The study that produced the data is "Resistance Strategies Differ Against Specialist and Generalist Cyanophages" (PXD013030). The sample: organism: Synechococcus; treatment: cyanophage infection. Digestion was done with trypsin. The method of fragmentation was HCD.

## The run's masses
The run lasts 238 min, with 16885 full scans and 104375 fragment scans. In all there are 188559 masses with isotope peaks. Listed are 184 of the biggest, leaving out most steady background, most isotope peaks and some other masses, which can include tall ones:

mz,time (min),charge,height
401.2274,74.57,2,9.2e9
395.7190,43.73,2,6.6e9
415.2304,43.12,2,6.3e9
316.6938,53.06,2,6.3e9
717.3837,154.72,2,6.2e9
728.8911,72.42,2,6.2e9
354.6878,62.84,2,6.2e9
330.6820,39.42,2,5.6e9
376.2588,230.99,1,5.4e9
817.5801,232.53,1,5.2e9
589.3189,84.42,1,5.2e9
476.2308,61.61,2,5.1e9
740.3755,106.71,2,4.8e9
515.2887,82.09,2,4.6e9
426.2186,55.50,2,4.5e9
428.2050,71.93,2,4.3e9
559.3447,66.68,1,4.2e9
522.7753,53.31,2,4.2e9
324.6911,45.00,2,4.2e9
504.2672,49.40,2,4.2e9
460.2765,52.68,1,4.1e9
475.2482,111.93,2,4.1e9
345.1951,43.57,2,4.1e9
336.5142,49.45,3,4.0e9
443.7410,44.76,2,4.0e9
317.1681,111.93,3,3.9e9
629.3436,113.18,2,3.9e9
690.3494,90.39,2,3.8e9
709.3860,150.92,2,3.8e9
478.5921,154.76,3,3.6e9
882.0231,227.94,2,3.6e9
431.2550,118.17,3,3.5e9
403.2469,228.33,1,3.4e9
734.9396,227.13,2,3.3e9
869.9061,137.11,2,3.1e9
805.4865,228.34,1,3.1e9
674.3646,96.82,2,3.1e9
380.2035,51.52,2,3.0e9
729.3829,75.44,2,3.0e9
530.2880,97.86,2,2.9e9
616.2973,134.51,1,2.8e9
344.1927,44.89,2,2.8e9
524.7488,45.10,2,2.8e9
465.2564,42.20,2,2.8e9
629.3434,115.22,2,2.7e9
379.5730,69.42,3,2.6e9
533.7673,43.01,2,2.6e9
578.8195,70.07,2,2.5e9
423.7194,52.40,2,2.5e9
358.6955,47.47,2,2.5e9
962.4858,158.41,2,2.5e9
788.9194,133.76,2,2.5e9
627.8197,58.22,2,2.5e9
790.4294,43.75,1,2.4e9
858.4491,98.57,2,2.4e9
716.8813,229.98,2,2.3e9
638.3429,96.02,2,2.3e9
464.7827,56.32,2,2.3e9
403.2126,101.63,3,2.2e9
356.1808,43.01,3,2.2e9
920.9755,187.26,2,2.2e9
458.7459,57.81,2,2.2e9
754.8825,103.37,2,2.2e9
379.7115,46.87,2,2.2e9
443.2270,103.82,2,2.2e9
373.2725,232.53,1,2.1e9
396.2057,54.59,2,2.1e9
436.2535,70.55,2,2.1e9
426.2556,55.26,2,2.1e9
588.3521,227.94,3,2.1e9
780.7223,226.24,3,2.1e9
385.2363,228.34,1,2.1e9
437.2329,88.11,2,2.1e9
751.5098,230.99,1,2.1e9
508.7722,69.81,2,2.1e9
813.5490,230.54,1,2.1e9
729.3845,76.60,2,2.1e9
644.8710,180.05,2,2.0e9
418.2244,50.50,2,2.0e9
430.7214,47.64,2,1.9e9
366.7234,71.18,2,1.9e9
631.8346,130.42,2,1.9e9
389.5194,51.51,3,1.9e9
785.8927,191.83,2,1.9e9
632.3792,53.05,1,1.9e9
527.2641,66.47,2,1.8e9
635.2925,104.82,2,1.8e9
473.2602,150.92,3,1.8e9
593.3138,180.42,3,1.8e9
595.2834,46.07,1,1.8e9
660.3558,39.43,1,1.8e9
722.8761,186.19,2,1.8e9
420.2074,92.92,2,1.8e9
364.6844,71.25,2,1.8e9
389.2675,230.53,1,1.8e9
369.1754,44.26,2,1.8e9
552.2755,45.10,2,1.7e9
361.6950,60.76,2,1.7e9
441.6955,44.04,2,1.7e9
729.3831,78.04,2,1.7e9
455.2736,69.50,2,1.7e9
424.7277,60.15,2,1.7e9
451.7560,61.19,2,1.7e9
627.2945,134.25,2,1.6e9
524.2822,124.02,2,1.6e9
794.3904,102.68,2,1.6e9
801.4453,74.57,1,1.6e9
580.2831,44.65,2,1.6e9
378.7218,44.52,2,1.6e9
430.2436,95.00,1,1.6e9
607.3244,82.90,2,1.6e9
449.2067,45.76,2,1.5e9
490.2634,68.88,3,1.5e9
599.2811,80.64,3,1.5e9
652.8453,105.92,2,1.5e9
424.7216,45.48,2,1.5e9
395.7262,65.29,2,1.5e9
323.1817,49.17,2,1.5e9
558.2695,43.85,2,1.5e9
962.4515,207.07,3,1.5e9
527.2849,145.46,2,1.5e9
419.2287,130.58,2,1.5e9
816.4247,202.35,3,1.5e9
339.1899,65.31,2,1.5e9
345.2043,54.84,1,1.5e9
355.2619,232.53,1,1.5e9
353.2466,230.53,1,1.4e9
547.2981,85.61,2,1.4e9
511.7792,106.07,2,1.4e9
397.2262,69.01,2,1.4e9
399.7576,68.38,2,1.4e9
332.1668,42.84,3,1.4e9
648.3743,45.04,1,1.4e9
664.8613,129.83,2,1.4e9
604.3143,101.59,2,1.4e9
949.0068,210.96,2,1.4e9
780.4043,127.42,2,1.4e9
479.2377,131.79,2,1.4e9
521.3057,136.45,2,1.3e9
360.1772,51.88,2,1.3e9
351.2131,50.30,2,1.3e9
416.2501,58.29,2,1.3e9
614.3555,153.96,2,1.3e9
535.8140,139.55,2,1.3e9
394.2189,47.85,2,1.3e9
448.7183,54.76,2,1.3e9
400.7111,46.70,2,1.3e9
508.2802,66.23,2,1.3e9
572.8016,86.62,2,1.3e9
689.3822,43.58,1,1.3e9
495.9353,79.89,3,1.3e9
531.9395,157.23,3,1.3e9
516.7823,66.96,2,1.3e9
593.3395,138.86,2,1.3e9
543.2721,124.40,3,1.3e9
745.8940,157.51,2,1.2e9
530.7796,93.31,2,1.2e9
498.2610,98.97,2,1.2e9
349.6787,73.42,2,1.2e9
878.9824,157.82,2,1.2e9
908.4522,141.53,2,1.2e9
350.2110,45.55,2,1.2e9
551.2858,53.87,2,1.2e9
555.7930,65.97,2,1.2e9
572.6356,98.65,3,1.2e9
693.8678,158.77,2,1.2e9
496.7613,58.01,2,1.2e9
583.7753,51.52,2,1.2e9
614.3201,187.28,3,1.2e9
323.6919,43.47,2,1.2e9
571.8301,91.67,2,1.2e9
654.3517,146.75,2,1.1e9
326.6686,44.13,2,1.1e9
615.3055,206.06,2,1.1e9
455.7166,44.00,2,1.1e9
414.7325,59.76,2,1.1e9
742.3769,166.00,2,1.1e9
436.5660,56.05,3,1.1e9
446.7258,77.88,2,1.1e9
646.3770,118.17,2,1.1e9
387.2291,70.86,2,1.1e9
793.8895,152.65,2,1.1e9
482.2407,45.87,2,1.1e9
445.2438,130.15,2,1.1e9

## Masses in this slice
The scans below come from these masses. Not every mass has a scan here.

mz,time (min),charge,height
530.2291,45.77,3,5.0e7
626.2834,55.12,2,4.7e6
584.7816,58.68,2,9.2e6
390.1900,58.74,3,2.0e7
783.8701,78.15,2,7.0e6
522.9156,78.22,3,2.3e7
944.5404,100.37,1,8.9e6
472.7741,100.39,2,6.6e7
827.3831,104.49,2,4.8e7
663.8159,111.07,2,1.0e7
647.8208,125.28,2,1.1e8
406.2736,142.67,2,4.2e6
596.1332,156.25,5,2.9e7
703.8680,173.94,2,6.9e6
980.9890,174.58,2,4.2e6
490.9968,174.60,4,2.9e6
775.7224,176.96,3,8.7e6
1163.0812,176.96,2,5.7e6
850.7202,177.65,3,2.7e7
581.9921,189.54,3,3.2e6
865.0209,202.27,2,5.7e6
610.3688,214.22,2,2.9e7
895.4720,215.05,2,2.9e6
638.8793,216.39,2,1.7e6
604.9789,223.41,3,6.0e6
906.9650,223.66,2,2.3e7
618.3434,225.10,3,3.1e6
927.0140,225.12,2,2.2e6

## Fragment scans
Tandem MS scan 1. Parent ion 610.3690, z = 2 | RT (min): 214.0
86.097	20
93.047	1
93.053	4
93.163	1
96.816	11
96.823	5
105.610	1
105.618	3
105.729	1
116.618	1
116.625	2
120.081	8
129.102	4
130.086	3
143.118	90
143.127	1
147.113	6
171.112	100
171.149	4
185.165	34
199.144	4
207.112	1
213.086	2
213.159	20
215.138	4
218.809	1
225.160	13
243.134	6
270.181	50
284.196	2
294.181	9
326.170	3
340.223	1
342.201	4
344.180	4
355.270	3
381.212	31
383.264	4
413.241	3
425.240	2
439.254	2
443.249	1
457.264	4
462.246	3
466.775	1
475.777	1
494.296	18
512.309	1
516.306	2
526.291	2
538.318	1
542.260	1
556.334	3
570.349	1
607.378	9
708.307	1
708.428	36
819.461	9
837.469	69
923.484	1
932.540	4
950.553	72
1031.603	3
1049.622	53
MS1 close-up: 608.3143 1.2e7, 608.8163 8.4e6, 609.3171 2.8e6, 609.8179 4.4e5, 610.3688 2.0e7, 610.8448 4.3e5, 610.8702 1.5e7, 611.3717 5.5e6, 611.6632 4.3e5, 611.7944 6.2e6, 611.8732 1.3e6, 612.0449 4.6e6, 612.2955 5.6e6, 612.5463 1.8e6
Assignment: AVVLETLLSFK (confidence 99%)
Annotation: 86.097 = L/I immonium | 120.081 = F immonium | 129.102 = y1-H2O | 130.086 = y1-NH3 | 143.118 = a2 | 147.113 = y1 | 171.112 = b2 | 171.149 = int. VV-CO | 185.165 = int. VL-CO | 199.144 = int. VV | 213.159 = int. VL | 215.138 = int. TL | 243.134 = int. LE | 270.181 = b3 | 294.181 = y2 | 326.170 = int. LET-H2O | 342.201 = int. VLE | 344.180 = int. LET | 355.270 = a4 | 381.212 = y3 | 383.264 = b4 | 443.249 = int. VLET | 457.264 = int. LETL | 466.775 = y8-H2O^2 | 475.777 = y8^2 | 494.296 = y4 | 512.309 = b5 | 516.306 = y9-H2O^2 | 607.378 = y5 | 708.428 = y6 | 819.461 = y7-H2O | 837.469 = y7 | 932.540 = y8-H2O | 950.553 = y8 | 1031.603 = y9-H2O | 1049.622 = y9

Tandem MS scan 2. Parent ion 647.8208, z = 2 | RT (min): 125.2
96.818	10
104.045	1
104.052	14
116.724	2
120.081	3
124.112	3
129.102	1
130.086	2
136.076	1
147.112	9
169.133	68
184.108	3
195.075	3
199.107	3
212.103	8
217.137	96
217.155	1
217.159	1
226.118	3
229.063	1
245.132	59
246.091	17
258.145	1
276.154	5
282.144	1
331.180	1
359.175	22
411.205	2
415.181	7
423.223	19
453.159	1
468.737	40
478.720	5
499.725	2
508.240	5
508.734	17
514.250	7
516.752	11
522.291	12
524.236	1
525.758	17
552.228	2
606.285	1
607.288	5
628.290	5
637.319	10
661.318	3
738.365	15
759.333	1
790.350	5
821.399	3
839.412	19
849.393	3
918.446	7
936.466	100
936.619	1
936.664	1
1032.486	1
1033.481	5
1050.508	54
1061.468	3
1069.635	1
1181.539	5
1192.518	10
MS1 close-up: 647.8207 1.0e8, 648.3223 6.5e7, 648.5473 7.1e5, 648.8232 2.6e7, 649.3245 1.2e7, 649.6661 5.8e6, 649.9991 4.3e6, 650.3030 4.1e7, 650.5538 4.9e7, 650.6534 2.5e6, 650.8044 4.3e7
Assignment: LMNPTTDVFEK (confidence 99%)
Annotation: 104.052 = M immonium | 120.081 = F immonium | 129.102 = y1-H2O | 130.086 = y1-NH3 | 147.112 = y1 | 184.108 = int. NP-CO | 199.107 = int. PT | 212.103 = int. NP | 217.137 = a2 | 245.132 = b2 | 246.091 = int. MN | 258.145 = y2-H2O | 276.154 = y2 | 331.180 = a3 | 359.175 = b3 | 411.205 = y7-H2O^2 | 415.181 = int. PTTD | 423.223 = y3 | 468.737 = y8^2 | 514.250 = int. PTTDV | 516.752 = y9-H2O^2 | 522.291 = y4 | 525.758 = y9^2 | 637.319 = y5 | 661.318 = int. PTTDVF | 738.365 = y6 | 821.399 = y7-H2O | 839.412 = y7 | 936.466 = y8 | 1033.481 = y9-NH3 | 1050.508 = y9 | 1181.539 = y10

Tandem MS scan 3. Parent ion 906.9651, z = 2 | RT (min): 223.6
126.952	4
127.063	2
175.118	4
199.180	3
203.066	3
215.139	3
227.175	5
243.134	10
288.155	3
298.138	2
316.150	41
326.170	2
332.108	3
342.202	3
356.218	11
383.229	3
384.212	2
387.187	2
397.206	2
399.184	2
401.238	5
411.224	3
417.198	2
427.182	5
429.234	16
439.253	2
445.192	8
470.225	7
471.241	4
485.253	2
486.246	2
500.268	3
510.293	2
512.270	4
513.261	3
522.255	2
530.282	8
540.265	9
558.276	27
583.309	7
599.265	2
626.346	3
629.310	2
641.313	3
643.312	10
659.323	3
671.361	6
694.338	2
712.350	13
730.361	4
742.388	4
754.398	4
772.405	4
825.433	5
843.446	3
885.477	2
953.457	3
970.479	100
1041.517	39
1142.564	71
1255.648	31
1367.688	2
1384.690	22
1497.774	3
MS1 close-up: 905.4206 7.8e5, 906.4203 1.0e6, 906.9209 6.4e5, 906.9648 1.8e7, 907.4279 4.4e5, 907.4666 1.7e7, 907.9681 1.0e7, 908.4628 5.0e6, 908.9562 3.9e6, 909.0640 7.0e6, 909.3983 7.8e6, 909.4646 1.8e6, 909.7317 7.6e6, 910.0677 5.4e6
Assignment: SDLLEITAPMVGTFYR (confidence 99%)
Annotation: 175.118 = y1 | 199.180 = int. LL-CO | 203.066 = b2 | 215.139 = int. IT | 227.175 = int. LL | 243.134 = int. LE | 288.155 = a3 | 298.138 = b3-H2O | 316.150 = b3 | 342.202 = int. DLL | 356.218 = int. LLE | 383.229 = int. ITAP | 401.238 = a4 | 411.224 = b4-H2O | 429.234 = b4 | 471.241 = int. DLLE | 485.253 = y3 | 530.282 = a5 | 540.265 = b5-H2O | 558.276 = b5 | 643.312 = y5 | 671.361 = b6 | 742.388 = y6 | 754.398 = b7-H2O | 772.405 = b7 | 825.433 = b8-H2O | 843.446 = b8 | 953.457 = y8-NH3 | 970.479 = y8 | 1041.517 = y9 | 1142.564 = y10 | 1255.648 = y11 | 1384.690 = y12 | 1497.774 = y13

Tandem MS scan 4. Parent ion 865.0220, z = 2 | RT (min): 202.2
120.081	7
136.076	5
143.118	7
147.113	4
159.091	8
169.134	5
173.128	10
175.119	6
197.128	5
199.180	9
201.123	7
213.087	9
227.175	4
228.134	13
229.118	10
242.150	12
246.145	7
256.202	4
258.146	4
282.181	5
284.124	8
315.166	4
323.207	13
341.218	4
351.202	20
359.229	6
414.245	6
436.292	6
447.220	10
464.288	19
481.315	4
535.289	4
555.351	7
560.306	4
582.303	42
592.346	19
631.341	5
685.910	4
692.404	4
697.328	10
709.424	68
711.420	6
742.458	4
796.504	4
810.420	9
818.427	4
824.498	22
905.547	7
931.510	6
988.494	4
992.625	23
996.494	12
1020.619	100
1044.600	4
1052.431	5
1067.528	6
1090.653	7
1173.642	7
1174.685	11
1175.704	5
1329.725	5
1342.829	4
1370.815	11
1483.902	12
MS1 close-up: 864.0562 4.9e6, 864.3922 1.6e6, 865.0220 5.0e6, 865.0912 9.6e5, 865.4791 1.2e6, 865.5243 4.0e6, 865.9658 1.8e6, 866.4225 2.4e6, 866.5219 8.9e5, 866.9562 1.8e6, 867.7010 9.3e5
Assignment: SLGRPSLLPVPGPVLQV (confidence 99%)
Annotation: 169.134 = int. PV-CO | 173.128 = a2 | 197.128 = int. PV | 199.180 = int. LL-CO | 201.123 = b2 | 227.175 = int. LL | 228.134 = y2-H2O | 229.118 = y2-NH3 | 242.150 = int. LQ | 246.145 = y2 | 258.146 = b3 | 341.218 = y3-H2O | 351.202 = int. PVPG | 359.229 = y3 | 414.245 = b4 | 464.288 = int. PGPVL | 555.351 = y5 | 592.346 = int. PGPVLQ | 685.910 = b14^2 | 692.404 = y7-NH3 | 709.424 = y7 | 711.420 = b7 | 742.458 = b15^2 | 796.504 = a8 | 824.498 = b8 | 905.547 = y9 | 992.625 = a10 | 1020.619 = b10 | 1174.685 = b12 | 1342.829 = a14 | 1370.815 = b14 | 1483.902 = b15

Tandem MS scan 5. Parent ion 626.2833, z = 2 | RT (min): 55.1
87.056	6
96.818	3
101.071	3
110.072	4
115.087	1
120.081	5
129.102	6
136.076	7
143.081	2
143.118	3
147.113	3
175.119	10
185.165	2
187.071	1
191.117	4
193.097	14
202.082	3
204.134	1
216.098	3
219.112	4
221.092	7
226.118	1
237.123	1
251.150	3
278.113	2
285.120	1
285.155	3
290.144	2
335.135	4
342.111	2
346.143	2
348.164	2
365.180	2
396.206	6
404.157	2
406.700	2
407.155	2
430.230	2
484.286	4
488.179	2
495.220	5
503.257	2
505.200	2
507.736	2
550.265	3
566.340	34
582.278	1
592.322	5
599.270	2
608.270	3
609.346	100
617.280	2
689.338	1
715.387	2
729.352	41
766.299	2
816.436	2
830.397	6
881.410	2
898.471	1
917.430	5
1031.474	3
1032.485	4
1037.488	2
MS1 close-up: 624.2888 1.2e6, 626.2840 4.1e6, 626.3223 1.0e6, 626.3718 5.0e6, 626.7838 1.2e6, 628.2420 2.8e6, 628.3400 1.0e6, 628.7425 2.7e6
Assignment: GYNSTPENVDR (confidence 99%)
Annotation: 87.056 = N immonium | 136.076 = Y immonium | 175.119 = y1 | 193.097 = a2 | 221.092 = b2 | 290.144 = y2 | 335.135 = b3 | 365.180 = y6^2 | 404.157 = b4-H2O | 406.700 = y7-H2O^2 | 503.257 = y4 | 505.200 = b5-H2O | 617.280 = precursor-H2O^2 | 729.352 = y6 | 830.397 = y7 | 917.430 = y8 | 1031.474 = y9 | 1032.485 = y9 iso1

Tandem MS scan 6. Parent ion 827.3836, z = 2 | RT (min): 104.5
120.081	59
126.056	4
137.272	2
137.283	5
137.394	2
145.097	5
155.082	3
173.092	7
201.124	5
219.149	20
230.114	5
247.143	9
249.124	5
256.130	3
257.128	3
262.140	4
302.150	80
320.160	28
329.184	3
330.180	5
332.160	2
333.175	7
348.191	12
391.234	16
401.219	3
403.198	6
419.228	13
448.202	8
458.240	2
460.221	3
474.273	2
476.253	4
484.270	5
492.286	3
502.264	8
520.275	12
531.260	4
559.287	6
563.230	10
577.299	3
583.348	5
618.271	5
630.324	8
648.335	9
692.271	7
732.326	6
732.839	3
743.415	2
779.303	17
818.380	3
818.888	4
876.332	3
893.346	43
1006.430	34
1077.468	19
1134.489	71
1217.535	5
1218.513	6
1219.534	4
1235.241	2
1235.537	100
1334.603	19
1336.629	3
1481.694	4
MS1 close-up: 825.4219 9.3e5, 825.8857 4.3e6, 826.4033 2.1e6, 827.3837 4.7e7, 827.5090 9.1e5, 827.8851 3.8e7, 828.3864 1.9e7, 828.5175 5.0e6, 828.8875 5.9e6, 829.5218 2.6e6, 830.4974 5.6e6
Assignment: ATFVTGAINSEDDADK (confidence 99%)
Annotation: 120.081 = F immonium | 145.097 = a2 | 155.082 = b2-H2O | 173.092 = b2 | 201.124 = int. VT | 219.149 = int. FV-CO | 230.114 = int. TGA | 247.143 = int. FV | 249.124 = int. TF | 262.140 = y2 | 302.150 = b3-H2O | 320.160 = b3 | 330.180 = int. TFV-H2O | 333.175 = y3 | 348.191 = int. TFV | 391.234 = a4 | 401.219 = b4-H2O | 419.228 = b4 | 448.202 = y4 | 502.264 = b5-H2O | 520.275 = b5 | 559.287 = b6-H2O | 563.230 = y5 | 577.299 = b6 | 618.271 = y12^2 | 630.324 = b7-H2O | 648.335 = b7 | 692.271 = y6 | 743.415 = b8-H2O | 779.303 = y7 | 818.380 = precursor-H2O^2 | 818.888 = precursor-H2O^2 iso1 | 893.346 = y8 | 1006.430 = y9 | 1077.468 = y10 | 1134.489 = y11 | 1217.535 = y12-H2O | 1218.513 = y12-NH3 | 1235.537 = y12 | 1334.603 = y13

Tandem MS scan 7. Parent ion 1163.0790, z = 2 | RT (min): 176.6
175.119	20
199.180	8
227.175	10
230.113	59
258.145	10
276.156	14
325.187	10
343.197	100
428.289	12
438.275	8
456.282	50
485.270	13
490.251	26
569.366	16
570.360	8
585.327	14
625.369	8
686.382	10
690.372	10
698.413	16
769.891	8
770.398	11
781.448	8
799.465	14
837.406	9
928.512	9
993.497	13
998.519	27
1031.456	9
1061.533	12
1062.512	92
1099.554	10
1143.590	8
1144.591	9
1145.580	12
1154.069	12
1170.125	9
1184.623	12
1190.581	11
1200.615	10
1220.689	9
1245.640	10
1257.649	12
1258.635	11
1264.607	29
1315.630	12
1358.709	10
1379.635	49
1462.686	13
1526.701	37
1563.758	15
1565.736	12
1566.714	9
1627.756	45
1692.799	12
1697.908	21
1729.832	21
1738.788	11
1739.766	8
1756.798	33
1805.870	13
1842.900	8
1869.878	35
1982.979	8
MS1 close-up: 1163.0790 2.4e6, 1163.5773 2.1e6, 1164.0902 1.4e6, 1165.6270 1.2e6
Assignment: TQLILETFDTTPQM(+15.99)TVDVEK (confidence 99%)
Annotation: 199.180 = int. LI-CO | 227.175 = int. LI | 230.113 = b2 | 258.145 = y2-H2O | 276.156 = y2 | 325.187 = b3-H2O | 343.197 = b3 | 428.289 = a4 | 438.275 = b4-H2O | 456.282 = b4 | 490.251 = y4 | 569.366 = b5 | 690.372 = y6 | 698.413 = b6 | 781.448 = b7-H2O | 799.465 = b7 | 837.406 = y7 | 928.512 = b8-H2O | 998.519 = y9-CH4SO | 1062.512 = y9 | 1144.591 = b10-H2O | 1145.580 = b10-NH3 | 1154.069 = precursor-H2O^2 | 1200.615 = y11-CH4SO | 1245.640 = b11-H2O | 1264.607 = y11 | 1315.630 = y12-CH4SO | 1379.635 = y12 | 1526.701 = y13 | 1563.758 = y14-CH4SO | 1627.756 = y14 | 1692.799 = y15-CH4SO | 1738.788 = y15-H2O | 1739.766 = y15-NH3 | 1756.798 = y15 | 1805.870 = y16-CH4SO | 1869.878 = y16 | 1982.979 = y17

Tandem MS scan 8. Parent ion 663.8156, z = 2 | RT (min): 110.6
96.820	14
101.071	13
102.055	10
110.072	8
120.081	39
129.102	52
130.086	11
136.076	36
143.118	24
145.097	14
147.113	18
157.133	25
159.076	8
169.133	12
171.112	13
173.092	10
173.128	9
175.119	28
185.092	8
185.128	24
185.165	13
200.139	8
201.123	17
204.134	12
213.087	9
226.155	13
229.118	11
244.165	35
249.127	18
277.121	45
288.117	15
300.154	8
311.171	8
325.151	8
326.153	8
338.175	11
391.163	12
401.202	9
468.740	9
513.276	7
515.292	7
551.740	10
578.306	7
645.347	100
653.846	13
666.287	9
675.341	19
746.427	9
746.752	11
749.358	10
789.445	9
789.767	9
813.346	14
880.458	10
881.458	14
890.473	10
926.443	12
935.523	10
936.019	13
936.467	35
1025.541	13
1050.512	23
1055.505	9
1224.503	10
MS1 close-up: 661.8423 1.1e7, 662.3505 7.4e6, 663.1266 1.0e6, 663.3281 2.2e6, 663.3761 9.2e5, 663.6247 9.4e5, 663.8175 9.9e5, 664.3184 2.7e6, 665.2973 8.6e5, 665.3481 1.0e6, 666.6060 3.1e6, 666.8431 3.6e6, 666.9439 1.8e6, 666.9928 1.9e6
Assignment: LM(+31.99)NPTTDVFEK (confidence 40%)
Annotation: 102.055 = E immonium | 120.081 = F immonium | 129.102 = y1-H2O | 130.086 = y1-NH3 | 147.113 = y1 | 249.127 = a2 | 277.121 = b2 | 300.154 = int. PTT | 391.163 = b3 | 468.740 = y8^2 | 936.467 = y8 | 1050.512 = y9

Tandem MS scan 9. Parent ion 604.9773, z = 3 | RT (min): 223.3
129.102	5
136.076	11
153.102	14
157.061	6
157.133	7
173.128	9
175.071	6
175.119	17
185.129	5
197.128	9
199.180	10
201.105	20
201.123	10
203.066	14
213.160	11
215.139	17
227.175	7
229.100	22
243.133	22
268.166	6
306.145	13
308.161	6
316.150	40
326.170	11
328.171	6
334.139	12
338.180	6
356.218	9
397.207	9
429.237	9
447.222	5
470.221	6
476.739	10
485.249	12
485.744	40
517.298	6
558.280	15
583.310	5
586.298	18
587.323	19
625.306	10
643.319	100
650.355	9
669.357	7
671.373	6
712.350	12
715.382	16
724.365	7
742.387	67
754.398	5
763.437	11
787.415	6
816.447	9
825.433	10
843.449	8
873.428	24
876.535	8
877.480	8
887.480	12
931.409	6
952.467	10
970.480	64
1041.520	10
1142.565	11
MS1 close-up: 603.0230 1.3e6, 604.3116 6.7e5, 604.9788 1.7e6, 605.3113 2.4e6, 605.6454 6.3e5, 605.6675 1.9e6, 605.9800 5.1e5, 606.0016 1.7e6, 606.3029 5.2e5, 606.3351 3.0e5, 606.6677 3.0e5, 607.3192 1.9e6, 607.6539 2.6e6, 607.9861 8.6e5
The same neutral mass as scan 3, at another charge and at about the same time. The peaks in common include that scan's b8, y1, y3, y5, y6, y8, y9 and y10.
Assignment: SDLLEITAPMVGTFYR (confidence 99%)
Annotation: 136.076 = Y immonium | 175.071 = a2 | 175.119 = y1 | 197.128 = int. IT-H2O | 199.180 = int. LL-CO | 201.105 = int. PM-CO | 203.066 = b2 | 215.139 = int. IT | 227.175 = int. LL | 229.100 = int. PM | 243.133 = int. LE | 306.145 = int. GTF | 316.150 = b3 | 328.171 = int. PMV | 338.180 = y2 | 356.218 = int. LLE | 429.237 = b4 | 476.739 = y8-H2O^2 | 485.249 = y3 | 485.744 = y8^2 | 558.280 = b5 | 586.298 = y4 | 625.306 = y5-H2O | 643.319 = y5 | 742.387 = y6 | 754.398 = b7-H2O | 825.433 = b8-H2O | 843.449 = b8 | 873.428 = y7 | 952.467 = y8-H2O | 970.480 = y8 | 1041.520 = y9 | 1142.565 = y10

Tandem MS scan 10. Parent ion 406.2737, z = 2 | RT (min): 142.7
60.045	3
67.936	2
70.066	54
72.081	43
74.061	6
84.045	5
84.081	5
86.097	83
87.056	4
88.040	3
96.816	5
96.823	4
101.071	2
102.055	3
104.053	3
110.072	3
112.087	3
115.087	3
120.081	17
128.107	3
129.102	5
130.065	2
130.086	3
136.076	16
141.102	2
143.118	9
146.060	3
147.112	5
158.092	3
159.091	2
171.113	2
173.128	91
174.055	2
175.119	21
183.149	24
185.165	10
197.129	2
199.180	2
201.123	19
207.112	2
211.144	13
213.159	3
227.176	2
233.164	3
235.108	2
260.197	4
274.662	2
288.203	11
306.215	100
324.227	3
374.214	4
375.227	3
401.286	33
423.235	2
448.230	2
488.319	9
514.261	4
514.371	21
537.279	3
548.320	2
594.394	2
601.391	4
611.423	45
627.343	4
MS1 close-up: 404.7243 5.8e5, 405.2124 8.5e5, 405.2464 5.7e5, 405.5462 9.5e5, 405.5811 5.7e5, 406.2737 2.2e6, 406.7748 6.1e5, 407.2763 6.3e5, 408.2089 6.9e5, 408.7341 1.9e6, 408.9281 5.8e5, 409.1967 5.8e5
Assignment: SIPLLLR (confidence 99%)
Annotation: 60.045 = a1 | 70.066 = P immonium | 86.097 = L/I immonium | 112.087 = R-NH3 immonium | 158.092 = y1-NH3 | 173.128 = a2 | 175.119 = y1 | 183.149 = int. IP-CO | 199.180 = int. LL-CO | 201.123 = b2 | 211.144 = int. IP | 227.176 = int. LL | 288.203 = y2 | 306.215 = y5^2 | 324.227 = int. IPL | 401.286 = y3 | 514.371 = y4 | 594.394 = y5-NH3 | 611.423 = y5

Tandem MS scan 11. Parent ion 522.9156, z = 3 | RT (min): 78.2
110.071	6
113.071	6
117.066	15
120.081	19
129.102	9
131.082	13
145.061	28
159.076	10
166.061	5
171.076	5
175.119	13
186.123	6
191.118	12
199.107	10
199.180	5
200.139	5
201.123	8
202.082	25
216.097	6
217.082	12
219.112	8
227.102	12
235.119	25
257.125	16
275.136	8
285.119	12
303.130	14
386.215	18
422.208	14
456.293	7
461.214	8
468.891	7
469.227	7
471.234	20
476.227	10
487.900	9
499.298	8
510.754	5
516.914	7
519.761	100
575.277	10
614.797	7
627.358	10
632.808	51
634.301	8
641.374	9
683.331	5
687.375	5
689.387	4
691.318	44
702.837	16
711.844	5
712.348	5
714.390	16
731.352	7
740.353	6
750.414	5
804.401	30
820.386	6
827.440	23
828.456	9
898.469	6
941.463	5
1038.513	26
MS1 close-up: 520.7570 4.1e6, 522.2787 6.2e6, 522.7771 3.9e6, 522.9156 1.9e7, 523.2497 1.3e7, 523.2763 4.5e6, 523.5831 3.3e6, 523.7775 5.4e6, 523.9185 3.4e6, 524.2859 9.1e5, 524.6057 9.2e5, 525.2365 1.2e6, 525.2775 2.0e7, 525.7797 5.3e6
Assignment: SGGTPEPHLGMEQAR (confidence 99%)
Annotation: 110.071 = H immonium | 117.066 = a2 | 131.082 = int. GT-CO | 145.061 = b2 | 159.076 = int. GT | 175.119 = y1 | 199.107 = int. TP | 202.082 = b3 | 216.097 = int. GGT | 227.102 = int. PE | 235.119 = int. PH | 275.136 = a4 | 285.119 = b4-H2O | 303.130 = b4 | 461.214 = int. PEPH | 471.234 = y8^2 | 510.754 = y9-H2O^2 | 516.914 = precursor-H2O^3 | 519.761 = y9^2 | 575.277 = y10-H2O^2 | 632.808 = y11^2 | 634.301 = y5 | 683.331 = y12^2 | 691.318 = y6 | 702.837 = y13-H2O^2 | 711.844 = y13^2 | 712.348 = y13^2 iso1 | 731.352 = y14-H2O^2 | 740.353 = y14^2 | 804.401 = y7 | 941.463 = y8 | 1038.513 = y9
Probable second peptide in the scan: TDLSQIPNR [z=2] - 217.082 = b2 | 386.215 = y3 | 499.298 = y4 | 627.358 = y5 | 714.390 = y6

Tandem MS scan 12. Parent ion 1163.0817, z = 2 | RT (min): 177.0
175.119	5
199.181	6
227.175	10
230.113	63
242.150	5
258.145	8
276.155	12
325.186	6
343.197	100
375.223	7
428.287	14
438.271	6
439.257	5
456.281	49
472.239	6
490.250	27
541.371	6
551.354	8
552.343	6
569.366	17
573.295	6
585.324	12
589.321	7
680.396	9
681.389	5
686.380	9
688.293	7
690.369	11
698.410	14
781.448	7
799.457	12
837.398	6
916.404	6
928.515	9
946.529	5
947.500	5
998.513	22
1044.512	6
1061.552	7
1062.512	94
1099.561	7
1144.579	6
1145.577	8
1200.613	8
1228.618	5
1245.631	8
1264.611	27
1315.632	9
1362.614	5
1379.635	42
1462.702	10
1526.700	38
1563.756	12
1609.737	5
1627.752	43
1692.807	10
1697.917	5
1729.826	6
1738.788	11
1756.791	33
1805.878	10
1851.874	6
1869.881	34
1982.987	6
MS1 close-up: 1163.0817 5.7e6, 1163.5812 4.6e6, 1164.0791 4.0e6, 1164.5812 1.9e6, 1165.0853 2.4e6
Same precursor as scan 7 and at about the same time. Shared peaks include scan 7's y7, y9, y11, y12, y13, y14, y15 and y16.
Assignment: TQLILETFDTTPQM(+15.99)TVDVEK (confidence 99%)
Annotation: 199.181 = int. LI-CO | 227.175 = int. LI | 230.113 = b2 | 242.150 = int. QL | 258.145 = y2-H2O | 276.155 = y2 | 325.186 = b3-H2O | 343.197 = b3 | 375.223 = y3 | 428.287 = a4 | 438.271 = b4-H2O | 439.257 = b4-NH3 | 456.281 = b4 | 472.239 = y4-H2O | 490.250 = y4 | 541.371 = a5 | 551.354 = b5-H2O | 552.343 = b5-NH3 | 569.366 = b5 | 589.321 = y5 | 680.396 = b6-H2O | 681.389 = b6-NH3 | 688.293 = int. PQM(+15.99)TVD | 690.369 = y6 | 698.410 = b6 | 781.448 = b7-H2O | 799.457 = b7 | 837.398 = y7 | 928.515 = b8-H2O | 946.529 = b8 | 998.513 = y9-CH4SO | 1061.552 = b9 | 1062.512 = y9 | 1099.561 = y10-CH4SO | 1144.579 = b10-H2O | 1145.577 = b10-NH3 | 1200.613 = y11-CH4SO | 1245.631 = b11-H2O | 1264.611 = y11 | 1315.632 = y12-CH4SO | 1362.614 = y12-NH3 | 1379.635 = y12 | 1462.702 = y13-CH4SO | 1526.700 = y13 | 1563.756 = y14-CH4SO | 1609.737 = y14-H2O | 1627.752 = y14 | 1692.807 = y15-CH4SO | 1738.788 = y15-H2O | 1756.791 = y15 | 1805.878 = y16-CH4SO | 1851.874 = y16-H2O | 1869.881 = y16

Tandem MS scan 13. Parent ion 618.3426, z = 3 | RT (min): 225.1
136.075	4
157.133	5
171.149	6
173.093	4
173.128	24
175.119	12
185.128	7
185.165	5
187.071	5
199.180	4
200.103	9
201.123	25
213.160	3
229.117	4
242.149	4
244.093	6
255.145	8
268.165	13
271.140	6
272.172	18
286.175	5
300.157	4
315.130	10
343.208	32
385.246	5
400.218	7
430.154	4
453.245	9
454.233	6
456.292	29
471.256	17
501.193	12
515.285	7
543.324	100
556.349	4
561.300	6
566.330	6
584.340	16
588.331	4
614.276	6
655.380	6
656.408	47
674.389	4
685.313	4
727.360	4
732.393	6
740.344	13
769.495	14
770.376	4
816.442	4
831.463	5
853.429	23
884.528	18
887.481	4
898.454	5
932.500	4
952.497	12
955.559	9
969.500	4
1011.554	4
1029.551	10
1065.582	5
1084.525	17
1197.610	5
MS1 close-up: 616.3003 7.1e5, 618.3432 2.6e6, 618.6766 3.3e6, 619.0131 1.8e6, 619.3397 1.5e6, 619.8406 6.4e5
Assignment: SLAQAIADQADLLSLAPR (confidence 99%)
Annotation: 157.133 = int. LA-CO | 173.128 = a2 | 175.119 = y1 | 185.128 = int. LA | 187.071 = int. AD | 200.103 = int. AQ | 201.123 = b2 | 229.117 = int. DL | 244.093 = int. DQ | 255.145 = y2-NH3 | 271.140 = int. AQA | 272.172 = y2 | 300.157 = int. IAD | 315.130 = int. ADQ | 343.208 = y3 | 385.246 = y7^2 | 400.218 = b4 | 430.154 = int. DQAD | 453.245 = b5-H2O | 454.233 = b5-NH3 | 456.292 = y4 | 471.256 = b5 | 543.324 = y5 | 556.349 = a6 | 566.330 = b6-H2O | 584.340 = b6 | 655.380 = b7 | 656.408 = y6 | 769.495 = y7 | 898.454 = b9 | 955.559 = y9 | 969.500 = b10 | 1084.525 = b11 | 1197.610 = b12
Probable second peptide in the scan: ATLVIYDDLSK [z=2] - 173.093 = b2 | 286.175 = b3 | 740.344 = y6 | 853.429 = y7 | 952.497 = y8 | 1065.582 = y9

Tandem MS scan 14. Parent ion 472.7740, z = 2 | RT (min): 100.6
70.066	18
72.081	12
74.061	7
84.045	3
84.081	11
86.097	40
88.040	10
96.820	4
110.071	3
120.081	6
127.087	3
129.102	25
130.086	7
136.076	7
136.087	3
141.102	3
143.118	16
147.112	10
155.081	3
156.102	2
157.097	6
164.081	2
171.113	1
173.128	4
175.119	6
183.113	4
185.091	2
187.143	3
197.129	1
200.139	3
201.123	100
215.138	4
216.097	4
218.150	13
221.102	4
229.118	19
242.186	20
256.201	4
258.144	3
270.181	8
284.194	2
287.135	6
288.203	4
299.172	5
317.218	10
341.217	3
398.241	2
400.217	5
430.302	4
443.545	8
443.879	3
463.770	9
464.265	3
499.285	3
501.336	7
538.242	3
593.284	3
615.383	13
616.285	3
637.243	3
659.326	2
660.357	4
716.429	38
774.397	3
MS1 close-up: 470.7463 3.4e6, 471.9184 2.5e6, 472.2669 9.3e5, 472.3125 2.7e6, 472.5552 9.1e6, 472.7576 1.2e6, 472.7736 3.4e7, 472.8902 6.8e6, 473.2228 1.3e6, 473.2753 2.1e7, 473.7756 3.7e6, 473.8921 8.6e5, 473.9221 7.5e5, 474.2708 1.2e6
Assignment: DLTNALVAK (confidence 99%)
Annotation: 72.081 = V immonium | 74.061 = T immonium | 84.081 = K-NH3 immonium | 86.097 = L/I immonium | 88.040 = a1 | 129.102 = y1-H2O | 130.086 = y1-NH3 | 143.118 = int. VA-CO | 147.112 = y1 | 171.113 = int. VA | 187.143 = int. LT-CO | 197.129 = int. LT-H2O | 200.139 = y2-H2O | 201.123 = a2 | 215.138 = int. LT | 216.097 = int. TN | 218.150 = y2 | 229.118 = b2 | 287.135 = int. TNA | 299.172 = int. NAL | 317.218 = y3 | 398.241 = int. NALV | 400.217 = int. LTNA | 430.302 = y4 | 463.770 = precursor-H2O^2 | 464.265 = precursor-NH3^2 | 501.336 = y5 | 615.383 = y6 | 716.429 = y7

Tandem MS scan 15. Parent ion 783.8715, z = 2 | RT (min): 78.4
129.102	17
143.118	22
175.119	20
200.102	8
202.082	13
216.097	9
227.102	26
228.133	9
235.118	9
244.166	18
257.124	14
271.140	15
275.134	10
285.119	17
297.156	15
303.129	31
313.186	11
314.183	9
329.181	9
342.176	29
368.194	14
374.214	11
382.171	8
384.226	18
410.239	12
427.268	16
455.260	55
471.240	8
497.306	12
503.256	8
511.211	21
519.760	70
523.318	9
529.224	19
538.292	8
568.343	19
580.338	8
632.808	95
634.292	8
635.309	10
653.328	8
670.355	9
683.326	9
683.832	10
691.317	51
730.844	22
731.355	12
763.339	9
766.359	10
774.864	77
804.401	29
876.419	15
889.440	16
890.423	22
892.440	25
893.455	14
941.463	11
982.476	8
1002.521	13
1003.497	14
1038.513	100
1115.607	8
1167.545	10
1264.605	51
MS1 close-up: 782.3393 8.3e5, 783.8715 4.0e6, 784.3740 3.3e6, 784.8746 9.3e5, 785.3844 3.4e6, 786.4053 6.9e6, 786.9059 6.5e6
The same neutral mass as scan 11, at another charge and at about the same time. Recurring here: that scan's y5, y6, y7, y8, y9, y9^2, y11^2 and y12^2.
Assignment: SGGTPEPHLGMEQAR (confidence 99%)
Annotation: 175.119 = y1 | 200.102 = int. QA | 202.082 = b3 | 216.097 = int. GGT | 227.102 = int. PE | 235.118 = int. PH | 275.134 = a4 | 285.119 = b4-H2O | 303.129 = b4 | 374.214 = y3 | 382.171 = b8^2 | 503.256 = y4 | 511.211 = b6-H2O | 519.760 = y9^2 | 529.224 = b6 | 632.808 = y11^2 | 634.292 = y5 | 683.326 = y12^2 | 683.832 = y12^2 iso1 | 691.317 = y6 | 763.339 = b8 | 774.864 = precursor-H2O^2 | 804.401 = y7 | 876.419 = b9 | 941.463 = y8 | 1038.513 = y9 | 1167.545 = y10 | 1264.605 = y11

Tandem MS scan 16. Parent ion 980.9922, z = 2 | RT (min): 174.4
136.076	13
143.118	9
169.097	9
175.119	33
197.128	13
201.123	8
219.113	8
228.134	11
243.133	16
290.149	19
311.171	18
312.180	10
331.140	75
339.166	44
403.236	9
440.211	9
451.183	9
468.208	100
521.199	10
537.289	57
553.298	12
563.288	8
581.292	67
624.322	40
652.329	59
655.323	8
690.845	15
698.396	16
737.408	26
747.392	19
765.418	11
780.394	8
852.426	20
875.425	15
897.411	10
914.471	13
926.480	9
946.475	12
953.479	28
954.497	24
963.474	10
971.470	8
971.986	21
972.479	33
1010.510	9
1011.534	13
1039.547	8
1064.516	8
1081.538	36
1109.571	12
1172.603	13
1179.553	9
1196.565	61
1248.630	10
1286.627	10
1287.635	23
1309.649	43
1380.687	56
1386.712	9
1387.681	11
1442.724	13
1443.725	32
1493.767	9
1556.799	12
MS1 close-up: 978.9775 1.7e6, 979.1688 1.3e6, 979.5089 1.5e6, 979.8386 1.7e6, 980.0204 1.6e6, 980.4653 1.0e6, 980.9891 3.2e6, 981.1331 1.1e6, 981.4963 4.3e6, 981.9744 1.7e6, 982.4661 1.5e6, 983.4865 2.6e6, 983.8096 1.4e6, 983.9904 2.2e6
Assignment: (-17.03)-QNLEIALDQTDLSPQHR (confidence 99%)
Annotation: 175.119 = y1 | 201.123 = int. LS | 228.134 = int. NL | 243.133 = int. LE | 311.171 = a3 | 312.180 = y2 | 339.166 = b3 | 440.211 = a4 | 451.183 = b4-NH3 | 468.208 = b4 | 537.289 = y4 | 553.298 = a5 | 581.292 = b5 | 624.322 = y5 | 652.329 = b6 | 655.323 = y11^2 | 690.845 = y12^2 | 737.408 = y6 | 747.392 = y13^2 | 765.418 = b7 | 852.426 = y7 | 953.479 = y8 | 971.986 = precursor-H2O^2 | 972.479 = precursor-NH3^2 | 1064.516 = y9-NH3 | 1081.538 = y9 | 1196.565 = y10 | 1309.649 = y11 | 1380.687 = y12 | 1493.767 = y13

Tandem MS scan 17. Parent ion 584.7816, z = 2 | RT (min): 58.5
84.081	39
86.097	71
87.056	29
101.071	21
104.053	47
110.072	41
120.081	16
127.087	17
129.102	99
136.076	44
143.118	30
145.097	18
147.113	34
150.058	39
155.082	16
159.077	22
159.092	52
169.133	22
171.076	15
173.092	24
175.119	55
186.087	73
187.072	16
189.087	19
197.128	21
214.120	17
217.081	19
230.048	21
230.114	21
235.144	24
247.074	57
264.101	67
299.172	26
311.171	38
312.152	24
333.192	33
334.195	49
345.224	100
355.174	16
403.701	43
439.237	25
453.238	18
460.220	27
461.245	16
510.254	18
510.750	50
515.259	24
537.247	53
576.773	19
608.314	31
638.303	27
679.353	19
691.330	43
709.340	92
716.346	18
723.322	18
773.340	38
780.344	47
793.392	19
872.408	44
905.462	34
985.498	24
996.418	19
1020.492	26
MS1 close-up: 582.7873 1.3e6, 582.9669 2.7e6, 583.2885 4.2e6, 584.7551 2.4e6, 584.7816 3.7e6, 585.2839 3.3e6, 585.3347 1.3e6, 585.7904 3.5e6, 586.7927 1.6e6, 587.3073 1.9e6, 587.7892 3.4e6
Assignment: VYHHTAPVNM (confidence 99%)
Annotation: 87.056 = N immonium | 104.053 = M immonium | 110.072 = H immonium | 136.076 = Y immonium | 150.058 = y1 | 235.144 = a2 | 247.074 = y2-NH3 | 264.101 = y2 | 311.171 = int. PVN | 355.174 = b6^2 | 403.701 = b7^2 | 453.238 = b8^2 | 460.220 = y4 | 510.254 = b9^2 | 638.303 = b5 | 691.330 = b6-H2O | 709.340 = b6 | 905.462 = b8

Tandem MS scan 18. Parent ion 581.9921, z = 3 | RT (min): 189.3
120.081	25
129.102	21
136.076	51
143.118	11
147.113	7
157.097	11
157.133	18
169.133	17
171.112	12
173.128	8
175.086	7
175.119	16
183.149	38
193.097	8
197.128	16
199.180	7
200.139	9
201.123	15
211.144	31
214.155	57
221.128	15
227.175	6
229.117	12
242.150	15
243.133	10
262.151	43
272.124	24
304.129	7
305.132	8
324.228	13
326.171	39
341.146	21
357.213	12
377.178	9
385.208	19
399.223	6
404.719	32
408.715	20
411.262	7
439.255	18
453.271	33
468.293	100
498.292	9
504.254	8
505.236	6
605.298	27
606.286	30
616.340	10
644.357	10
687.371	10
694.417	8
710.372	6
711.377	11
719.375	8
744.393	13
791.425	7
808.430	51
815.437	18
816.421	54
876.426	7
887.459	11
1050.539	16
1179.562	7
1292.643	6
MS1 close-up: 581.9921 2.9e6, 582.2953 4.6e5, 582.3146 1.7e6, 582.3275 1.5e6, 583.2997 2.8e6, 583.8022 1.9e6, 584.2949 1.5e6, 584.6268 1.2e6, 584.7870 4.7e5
Assignment: GVDLIPVEIPGADPPVR (confidence 99%)
Annotation: 129.102 = a2 | 157.097 = b2 | 175.119 = y1 | 272.124 = b3 | 324.228 = int. LIP | 326.171 = int. PVE | 341.146 = int. PGAD | 357.213 = a4 | 385.208 = b4 | 404.719 = y8^2 | 439.255 = int. DLIP | 468.293 = y4 | 498.292 = b5 | 694.417 = b7 | 711.377 = y7 | 808.430 = y8

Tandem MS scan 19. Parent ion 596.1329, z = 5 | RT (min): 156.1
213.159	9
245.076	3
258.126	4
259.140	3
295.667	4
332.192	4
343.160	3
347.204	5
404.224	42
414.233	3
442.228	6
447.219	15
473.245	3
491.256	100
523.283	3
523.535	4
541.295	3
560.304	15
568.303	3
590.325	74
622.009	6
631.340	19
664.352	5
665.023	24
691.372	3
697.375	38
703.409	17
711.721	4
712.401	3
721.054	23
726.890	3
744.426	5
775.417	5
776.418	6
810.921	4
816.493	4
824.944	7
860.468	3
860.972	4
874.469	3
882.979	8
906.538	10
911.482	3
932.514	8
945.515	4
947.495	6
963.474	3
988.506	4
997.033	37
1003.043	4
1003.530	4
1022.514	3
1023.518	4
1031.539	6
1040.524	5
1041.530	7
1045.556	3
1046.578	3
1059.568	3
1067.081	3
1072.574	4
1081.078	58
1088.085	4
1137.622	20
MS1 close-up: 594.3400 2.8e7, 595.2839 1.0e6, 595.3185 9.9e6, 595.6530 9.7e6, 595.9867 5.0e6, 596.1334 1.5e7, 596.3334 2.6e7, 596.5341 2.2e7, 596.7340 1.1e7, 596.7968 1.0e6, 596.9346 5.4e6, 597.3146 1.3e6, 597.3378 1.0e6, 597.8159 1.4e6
Assignment: VGDGLVAAHIIARPHQEVEPALIVSGATR (confidence 90%)
Annotation: 213.159 = int. LV | 259.140 = y2-NH3 | 295.667 = y6^2 | 343.160 = int. GDGL | 347.204 = y3 | 404.224 = y4 | 414.233 = a5 | 442.228 = b5 | 473.245 = y5-H2O | 491.256 = y5 | 523.283 = b6-H2O | 541.295 = b6 | 590.325 = y6 | 622.009 = b18^3 | 665.023 = b19^3 | 697.375 = b20^3 | 703.409 = y7 | 721.054 = b21^3 | 726.890 = y14-NH3^2 | 816.493 = y8 | 874.469 = b17-NH3^2 | 882.979 = b17^2 | 932.514 = b18^2 | 997.033 = b19^2 | 1045.556 = b20^2 | 1072.574 = b21-NH3^2 | 1081.078 = b21^2 | 1137.622 = b22^2

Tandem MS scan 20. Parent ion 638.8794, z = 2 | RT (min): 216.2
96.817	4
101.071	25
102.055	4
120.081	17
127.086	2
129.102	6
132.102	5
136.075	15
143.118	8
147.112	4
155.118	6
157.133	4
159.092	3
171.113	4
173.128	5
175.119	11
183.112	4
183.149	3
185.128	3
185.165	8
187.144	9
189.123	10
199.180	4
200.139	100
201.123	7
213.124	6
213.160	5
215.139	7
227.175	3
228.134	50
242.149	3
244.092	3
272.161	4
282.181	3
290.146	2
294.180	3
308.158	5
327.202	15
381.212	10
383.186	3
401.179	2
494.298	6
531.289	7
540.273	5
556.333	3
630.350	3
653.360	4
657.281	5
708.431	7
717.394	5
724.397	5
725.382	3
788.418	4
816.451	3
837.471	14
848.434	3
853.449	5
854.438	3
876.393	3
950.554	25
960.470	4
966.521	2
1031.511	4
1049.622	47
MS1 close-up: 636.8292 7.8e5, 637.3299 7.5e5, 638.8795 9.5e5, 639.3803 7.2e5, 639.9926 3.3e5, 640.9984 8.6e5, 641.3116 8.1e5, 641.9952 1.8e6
Compared with scan 1, this peptide measures about 57.02 Da heavier. The peaks in common include scan 1's y1, y2, y3, y4, y6, y7, y8 and y9. Moved by the same mass: scan 1's b2 to 228.134, b3 to 327.202.
Assignment: (+57.02)-AVVLETLLSFK (confidence 70%)
Annotation: 101.071 = a1 | 102.055 = E immonium | 120.081 = F immonium | 129.102 = y1-H2O | 147.112 = y1 | 173.128 = int. LS-CO | 183.112 = int. LS-H2O | 185.165 = int. VL-CO | 187.144 = int. TL-CO | 199.180 = int. LL-CO | 200.139 = a2 | 201.123 = int. LS | 213.160 = int. VL | 215.139 = int. TL | 227.175 = int. LL | 228.134 = b2 | 294.180 = y2 | 327.202 = b3 | 381.212 = y3 | 494.298 = y4 | 708.431 = y6 | 837.471 = y7 | 950.554 = y8 | 1049.622 = y9

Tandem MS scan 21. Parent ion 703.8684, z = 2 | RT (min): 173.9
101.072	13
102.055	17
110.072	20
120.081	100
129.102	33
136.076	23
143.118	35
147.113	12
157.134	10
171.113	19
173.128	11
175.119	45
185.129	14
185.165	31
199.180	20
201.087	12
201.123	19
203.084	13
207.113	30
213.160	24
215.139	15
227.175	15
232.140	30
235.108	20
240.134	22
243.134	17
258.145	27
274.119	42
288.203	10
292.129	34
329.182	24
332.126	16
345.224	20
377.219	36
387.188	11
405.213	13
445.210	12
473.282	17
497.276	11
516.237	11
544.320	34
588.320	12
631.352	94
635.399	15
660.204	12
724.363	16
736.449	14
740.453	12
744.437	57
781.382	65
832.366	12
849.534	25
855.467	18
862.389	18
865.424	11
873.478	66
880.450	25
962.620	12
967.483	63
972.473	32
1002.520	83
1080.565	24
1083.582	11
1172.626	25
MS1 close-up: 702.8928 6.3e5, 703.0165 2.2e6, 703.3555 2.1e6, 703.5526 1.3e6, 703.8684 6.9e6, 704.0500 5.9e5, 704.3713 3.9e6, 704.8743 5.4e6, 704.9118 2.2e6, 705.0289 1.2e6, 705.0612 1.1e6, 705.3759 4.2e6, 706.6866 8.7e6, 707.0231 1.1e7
Assignment: FSGLEELSAQIGR (confidence 99%)
Annotation: 101.072 = Q immonium | 102.055 = E immonium | 120.081 = F immonium | 143.118 = int. GL-CO | 171.113 = int. GL | 173.128 = int. LS-CO | 175.119 = y1 | 201.123 = int. LS | 207.113 = a2 | 215.139 = int. LE-CO | 232.140 = y2 | 235.108 = b2 | 240.134 = int. SGL-H2O | 243.134 = int. LE | 258.145 = int. SGL | 274.119 = b3-H2O | 292.129 = b3 | 345.224 = y3 | 377.219 = a4 | 387.188 = int. SGLE | 405.213 = b4 | 473.282 = y4 | 544.320 = y5 | 631.352 = y6 | 744.437 = y7 | 855.467 = y8-H2O | 873.478 = y8 | 1002.520 = y9 | 1172.626 = y11

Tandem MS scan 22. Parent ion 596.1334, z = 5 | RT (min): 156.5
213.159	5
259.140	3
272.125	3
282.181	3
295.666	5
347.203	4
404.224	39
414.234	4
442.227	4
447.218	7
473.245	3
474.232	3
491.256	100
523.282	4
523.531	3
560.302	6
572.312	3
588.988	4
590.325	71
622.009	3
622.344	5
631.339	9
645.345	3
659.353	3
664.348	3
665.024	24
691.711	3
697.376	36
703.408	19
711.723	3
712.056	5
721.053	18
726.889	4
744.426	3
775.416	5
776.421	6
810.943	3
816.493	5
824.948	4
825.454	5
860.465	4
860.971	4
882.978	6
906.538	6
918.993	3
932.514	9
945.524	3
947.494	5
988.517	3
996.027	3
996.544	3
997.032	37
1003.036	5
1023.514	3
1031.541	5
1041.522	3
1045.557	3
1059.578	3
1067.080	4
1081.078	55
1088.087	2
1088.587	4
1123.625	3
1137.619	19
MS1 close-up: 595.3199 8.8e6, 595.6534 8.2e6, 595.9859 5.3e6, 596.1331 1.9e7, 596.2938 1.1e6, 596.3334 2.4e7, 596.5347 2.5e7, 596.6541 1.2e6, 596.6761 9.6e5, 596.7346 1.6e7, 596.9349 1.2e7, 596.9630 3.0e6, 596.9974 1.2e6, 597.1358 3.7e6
Same precursor as scan 19 and at about the same time. The peaks in common include scan 19's b22^2, y3, y4, y5, y6, y6^2, y7 and y8.
Assignment: VGDGLVAAHIIARPHQEVEPALIVSGATR (confidence 90%)
Annotation: 213.159 = int. LV | 259.140 = y2-NH3 | 272.125 = b3 | 282.181 = int. PAL | 295.666 = y6^2 | 347.203 = y3 | 404.224 = y4 | 414.234 = a5 | 442.227 = b5 | 473.245 = y5-H2O | 474.232 = y5-NH3 | 491.256 = y5 | 523.282 = b6-H2O | 572.312 = y6-H2O | 588.988 = b17^3 | 590.325 = y6 | 622.009 = b18^3 | 622.344 = b18^3 iso1 | 665.024 = b19^3 | 697.376 = b20^3 | 703.408 = y7 | 721.053 = b21^3 | 726.889 = y14-NH3^2 | 816.493 = y8 | 882.978 = b17^2 | 932.514 = b18^2 | 988.517 = b19-NH3^2 | 997.032 = b19^2 | 1045.557 = b20^2 | 1081.078 = b21^2 | 1137.619 = b22^2

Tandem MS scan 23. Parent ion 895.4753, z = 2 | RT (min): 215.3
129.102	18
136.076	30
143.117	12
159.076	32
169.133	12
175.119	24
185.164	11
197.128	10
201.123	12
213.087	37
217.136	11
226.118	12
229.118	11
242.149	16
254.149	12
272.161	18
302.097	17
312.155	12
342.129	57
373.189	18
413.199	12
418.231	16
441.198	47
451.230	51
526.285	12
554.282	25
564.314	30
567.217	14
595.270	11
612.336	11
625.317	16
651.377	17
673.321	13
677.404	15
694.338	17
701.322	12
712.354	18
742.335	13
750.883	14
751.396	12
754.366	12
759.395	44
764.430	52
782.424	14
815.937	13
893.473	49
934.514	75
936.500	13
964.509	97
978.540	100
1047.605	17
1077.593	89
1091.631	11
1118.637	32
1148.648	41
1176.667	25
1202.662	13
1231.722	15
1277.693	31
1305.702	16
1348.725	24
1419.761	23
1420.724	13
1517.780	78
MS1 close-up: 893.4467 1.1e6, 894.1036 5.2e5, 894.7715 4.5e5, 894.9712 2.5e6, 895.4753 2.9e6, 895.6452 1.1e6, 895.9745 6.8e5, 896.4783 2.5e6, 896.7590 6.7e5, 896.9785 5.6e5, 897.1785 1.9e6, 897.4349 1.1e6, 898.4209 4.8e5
Assignment: DADAGQIAIPWYLTVR with an M+1 precursor (confidence 85%)
Annotation: 136.076 = Y immonium | 159.076 = a2 | 175.119 = y1 | 302.097 = b3 | 651.377 = y5 | 742.335 = b8 | 934.514 = y7 | 1047.605 = y8 | 1118.637 = y9 | 1231.722 = y10

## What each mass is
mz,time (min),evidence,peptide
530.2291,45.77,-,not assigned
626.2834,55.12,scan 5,GYNSTPENVDR
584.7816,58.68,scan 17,VYHHTAPVNM
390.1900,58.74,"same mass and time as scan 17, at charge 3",VYHHTAPVNM
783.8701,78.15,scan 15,SGGTPEPHLGMEQAR
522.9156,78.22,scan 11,SGGTPEPHLGMEQAR
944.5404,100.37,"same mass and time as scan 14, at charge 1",DLTNALVAK
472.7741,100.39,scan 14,DLTNALVAK
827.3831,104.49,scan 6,ATFVTGAINSEDDADK
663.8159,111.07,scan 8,LM(+31.99)NPTTDVFEK (only a guess)
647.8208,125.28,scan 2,LMNPTTDVFEK
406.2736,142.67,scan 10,SIPLLLR
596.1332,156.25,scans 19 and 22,VGDGLVAAHIIARPHQEVEPALIVSGATR
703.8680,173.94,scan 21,FSGLEELSAQIGR
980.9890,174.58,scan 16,(-17.03)-QNLEIALDQTDLSPQHR
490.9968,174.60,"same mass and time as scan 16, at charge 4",(-17.03)-QNLEIALDQTDLSPQHR
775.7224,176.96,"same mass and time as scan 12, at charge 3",TQLILETFDTTPQM(+15.99)TVDVEK
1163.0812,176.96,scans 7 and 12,TQLILETFDTTPQM(+15.99)TVDVEK
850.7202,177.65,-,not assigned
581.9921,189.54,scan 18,GVDLIPVEIPGADPPVR
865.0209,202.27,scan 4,SLGRPSLLPVPGPVLQV
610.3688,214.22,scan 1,AVVLETLLSFK
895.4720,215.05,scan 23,DADAGQIAIPWYLTVR with an M+1 precursor
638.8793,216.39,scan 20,(+57.02)-AVVLETLLSFK (uncertain)
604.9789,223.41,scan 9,SDLLEITAPMVGTFYR
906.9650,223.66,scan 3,SDLLEITAPMVGTFYR
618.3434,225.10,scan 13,SLAQAIADQADLLSLAPR
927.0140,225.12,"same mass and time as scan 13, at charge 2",SLAQAIADQADLLSLAPR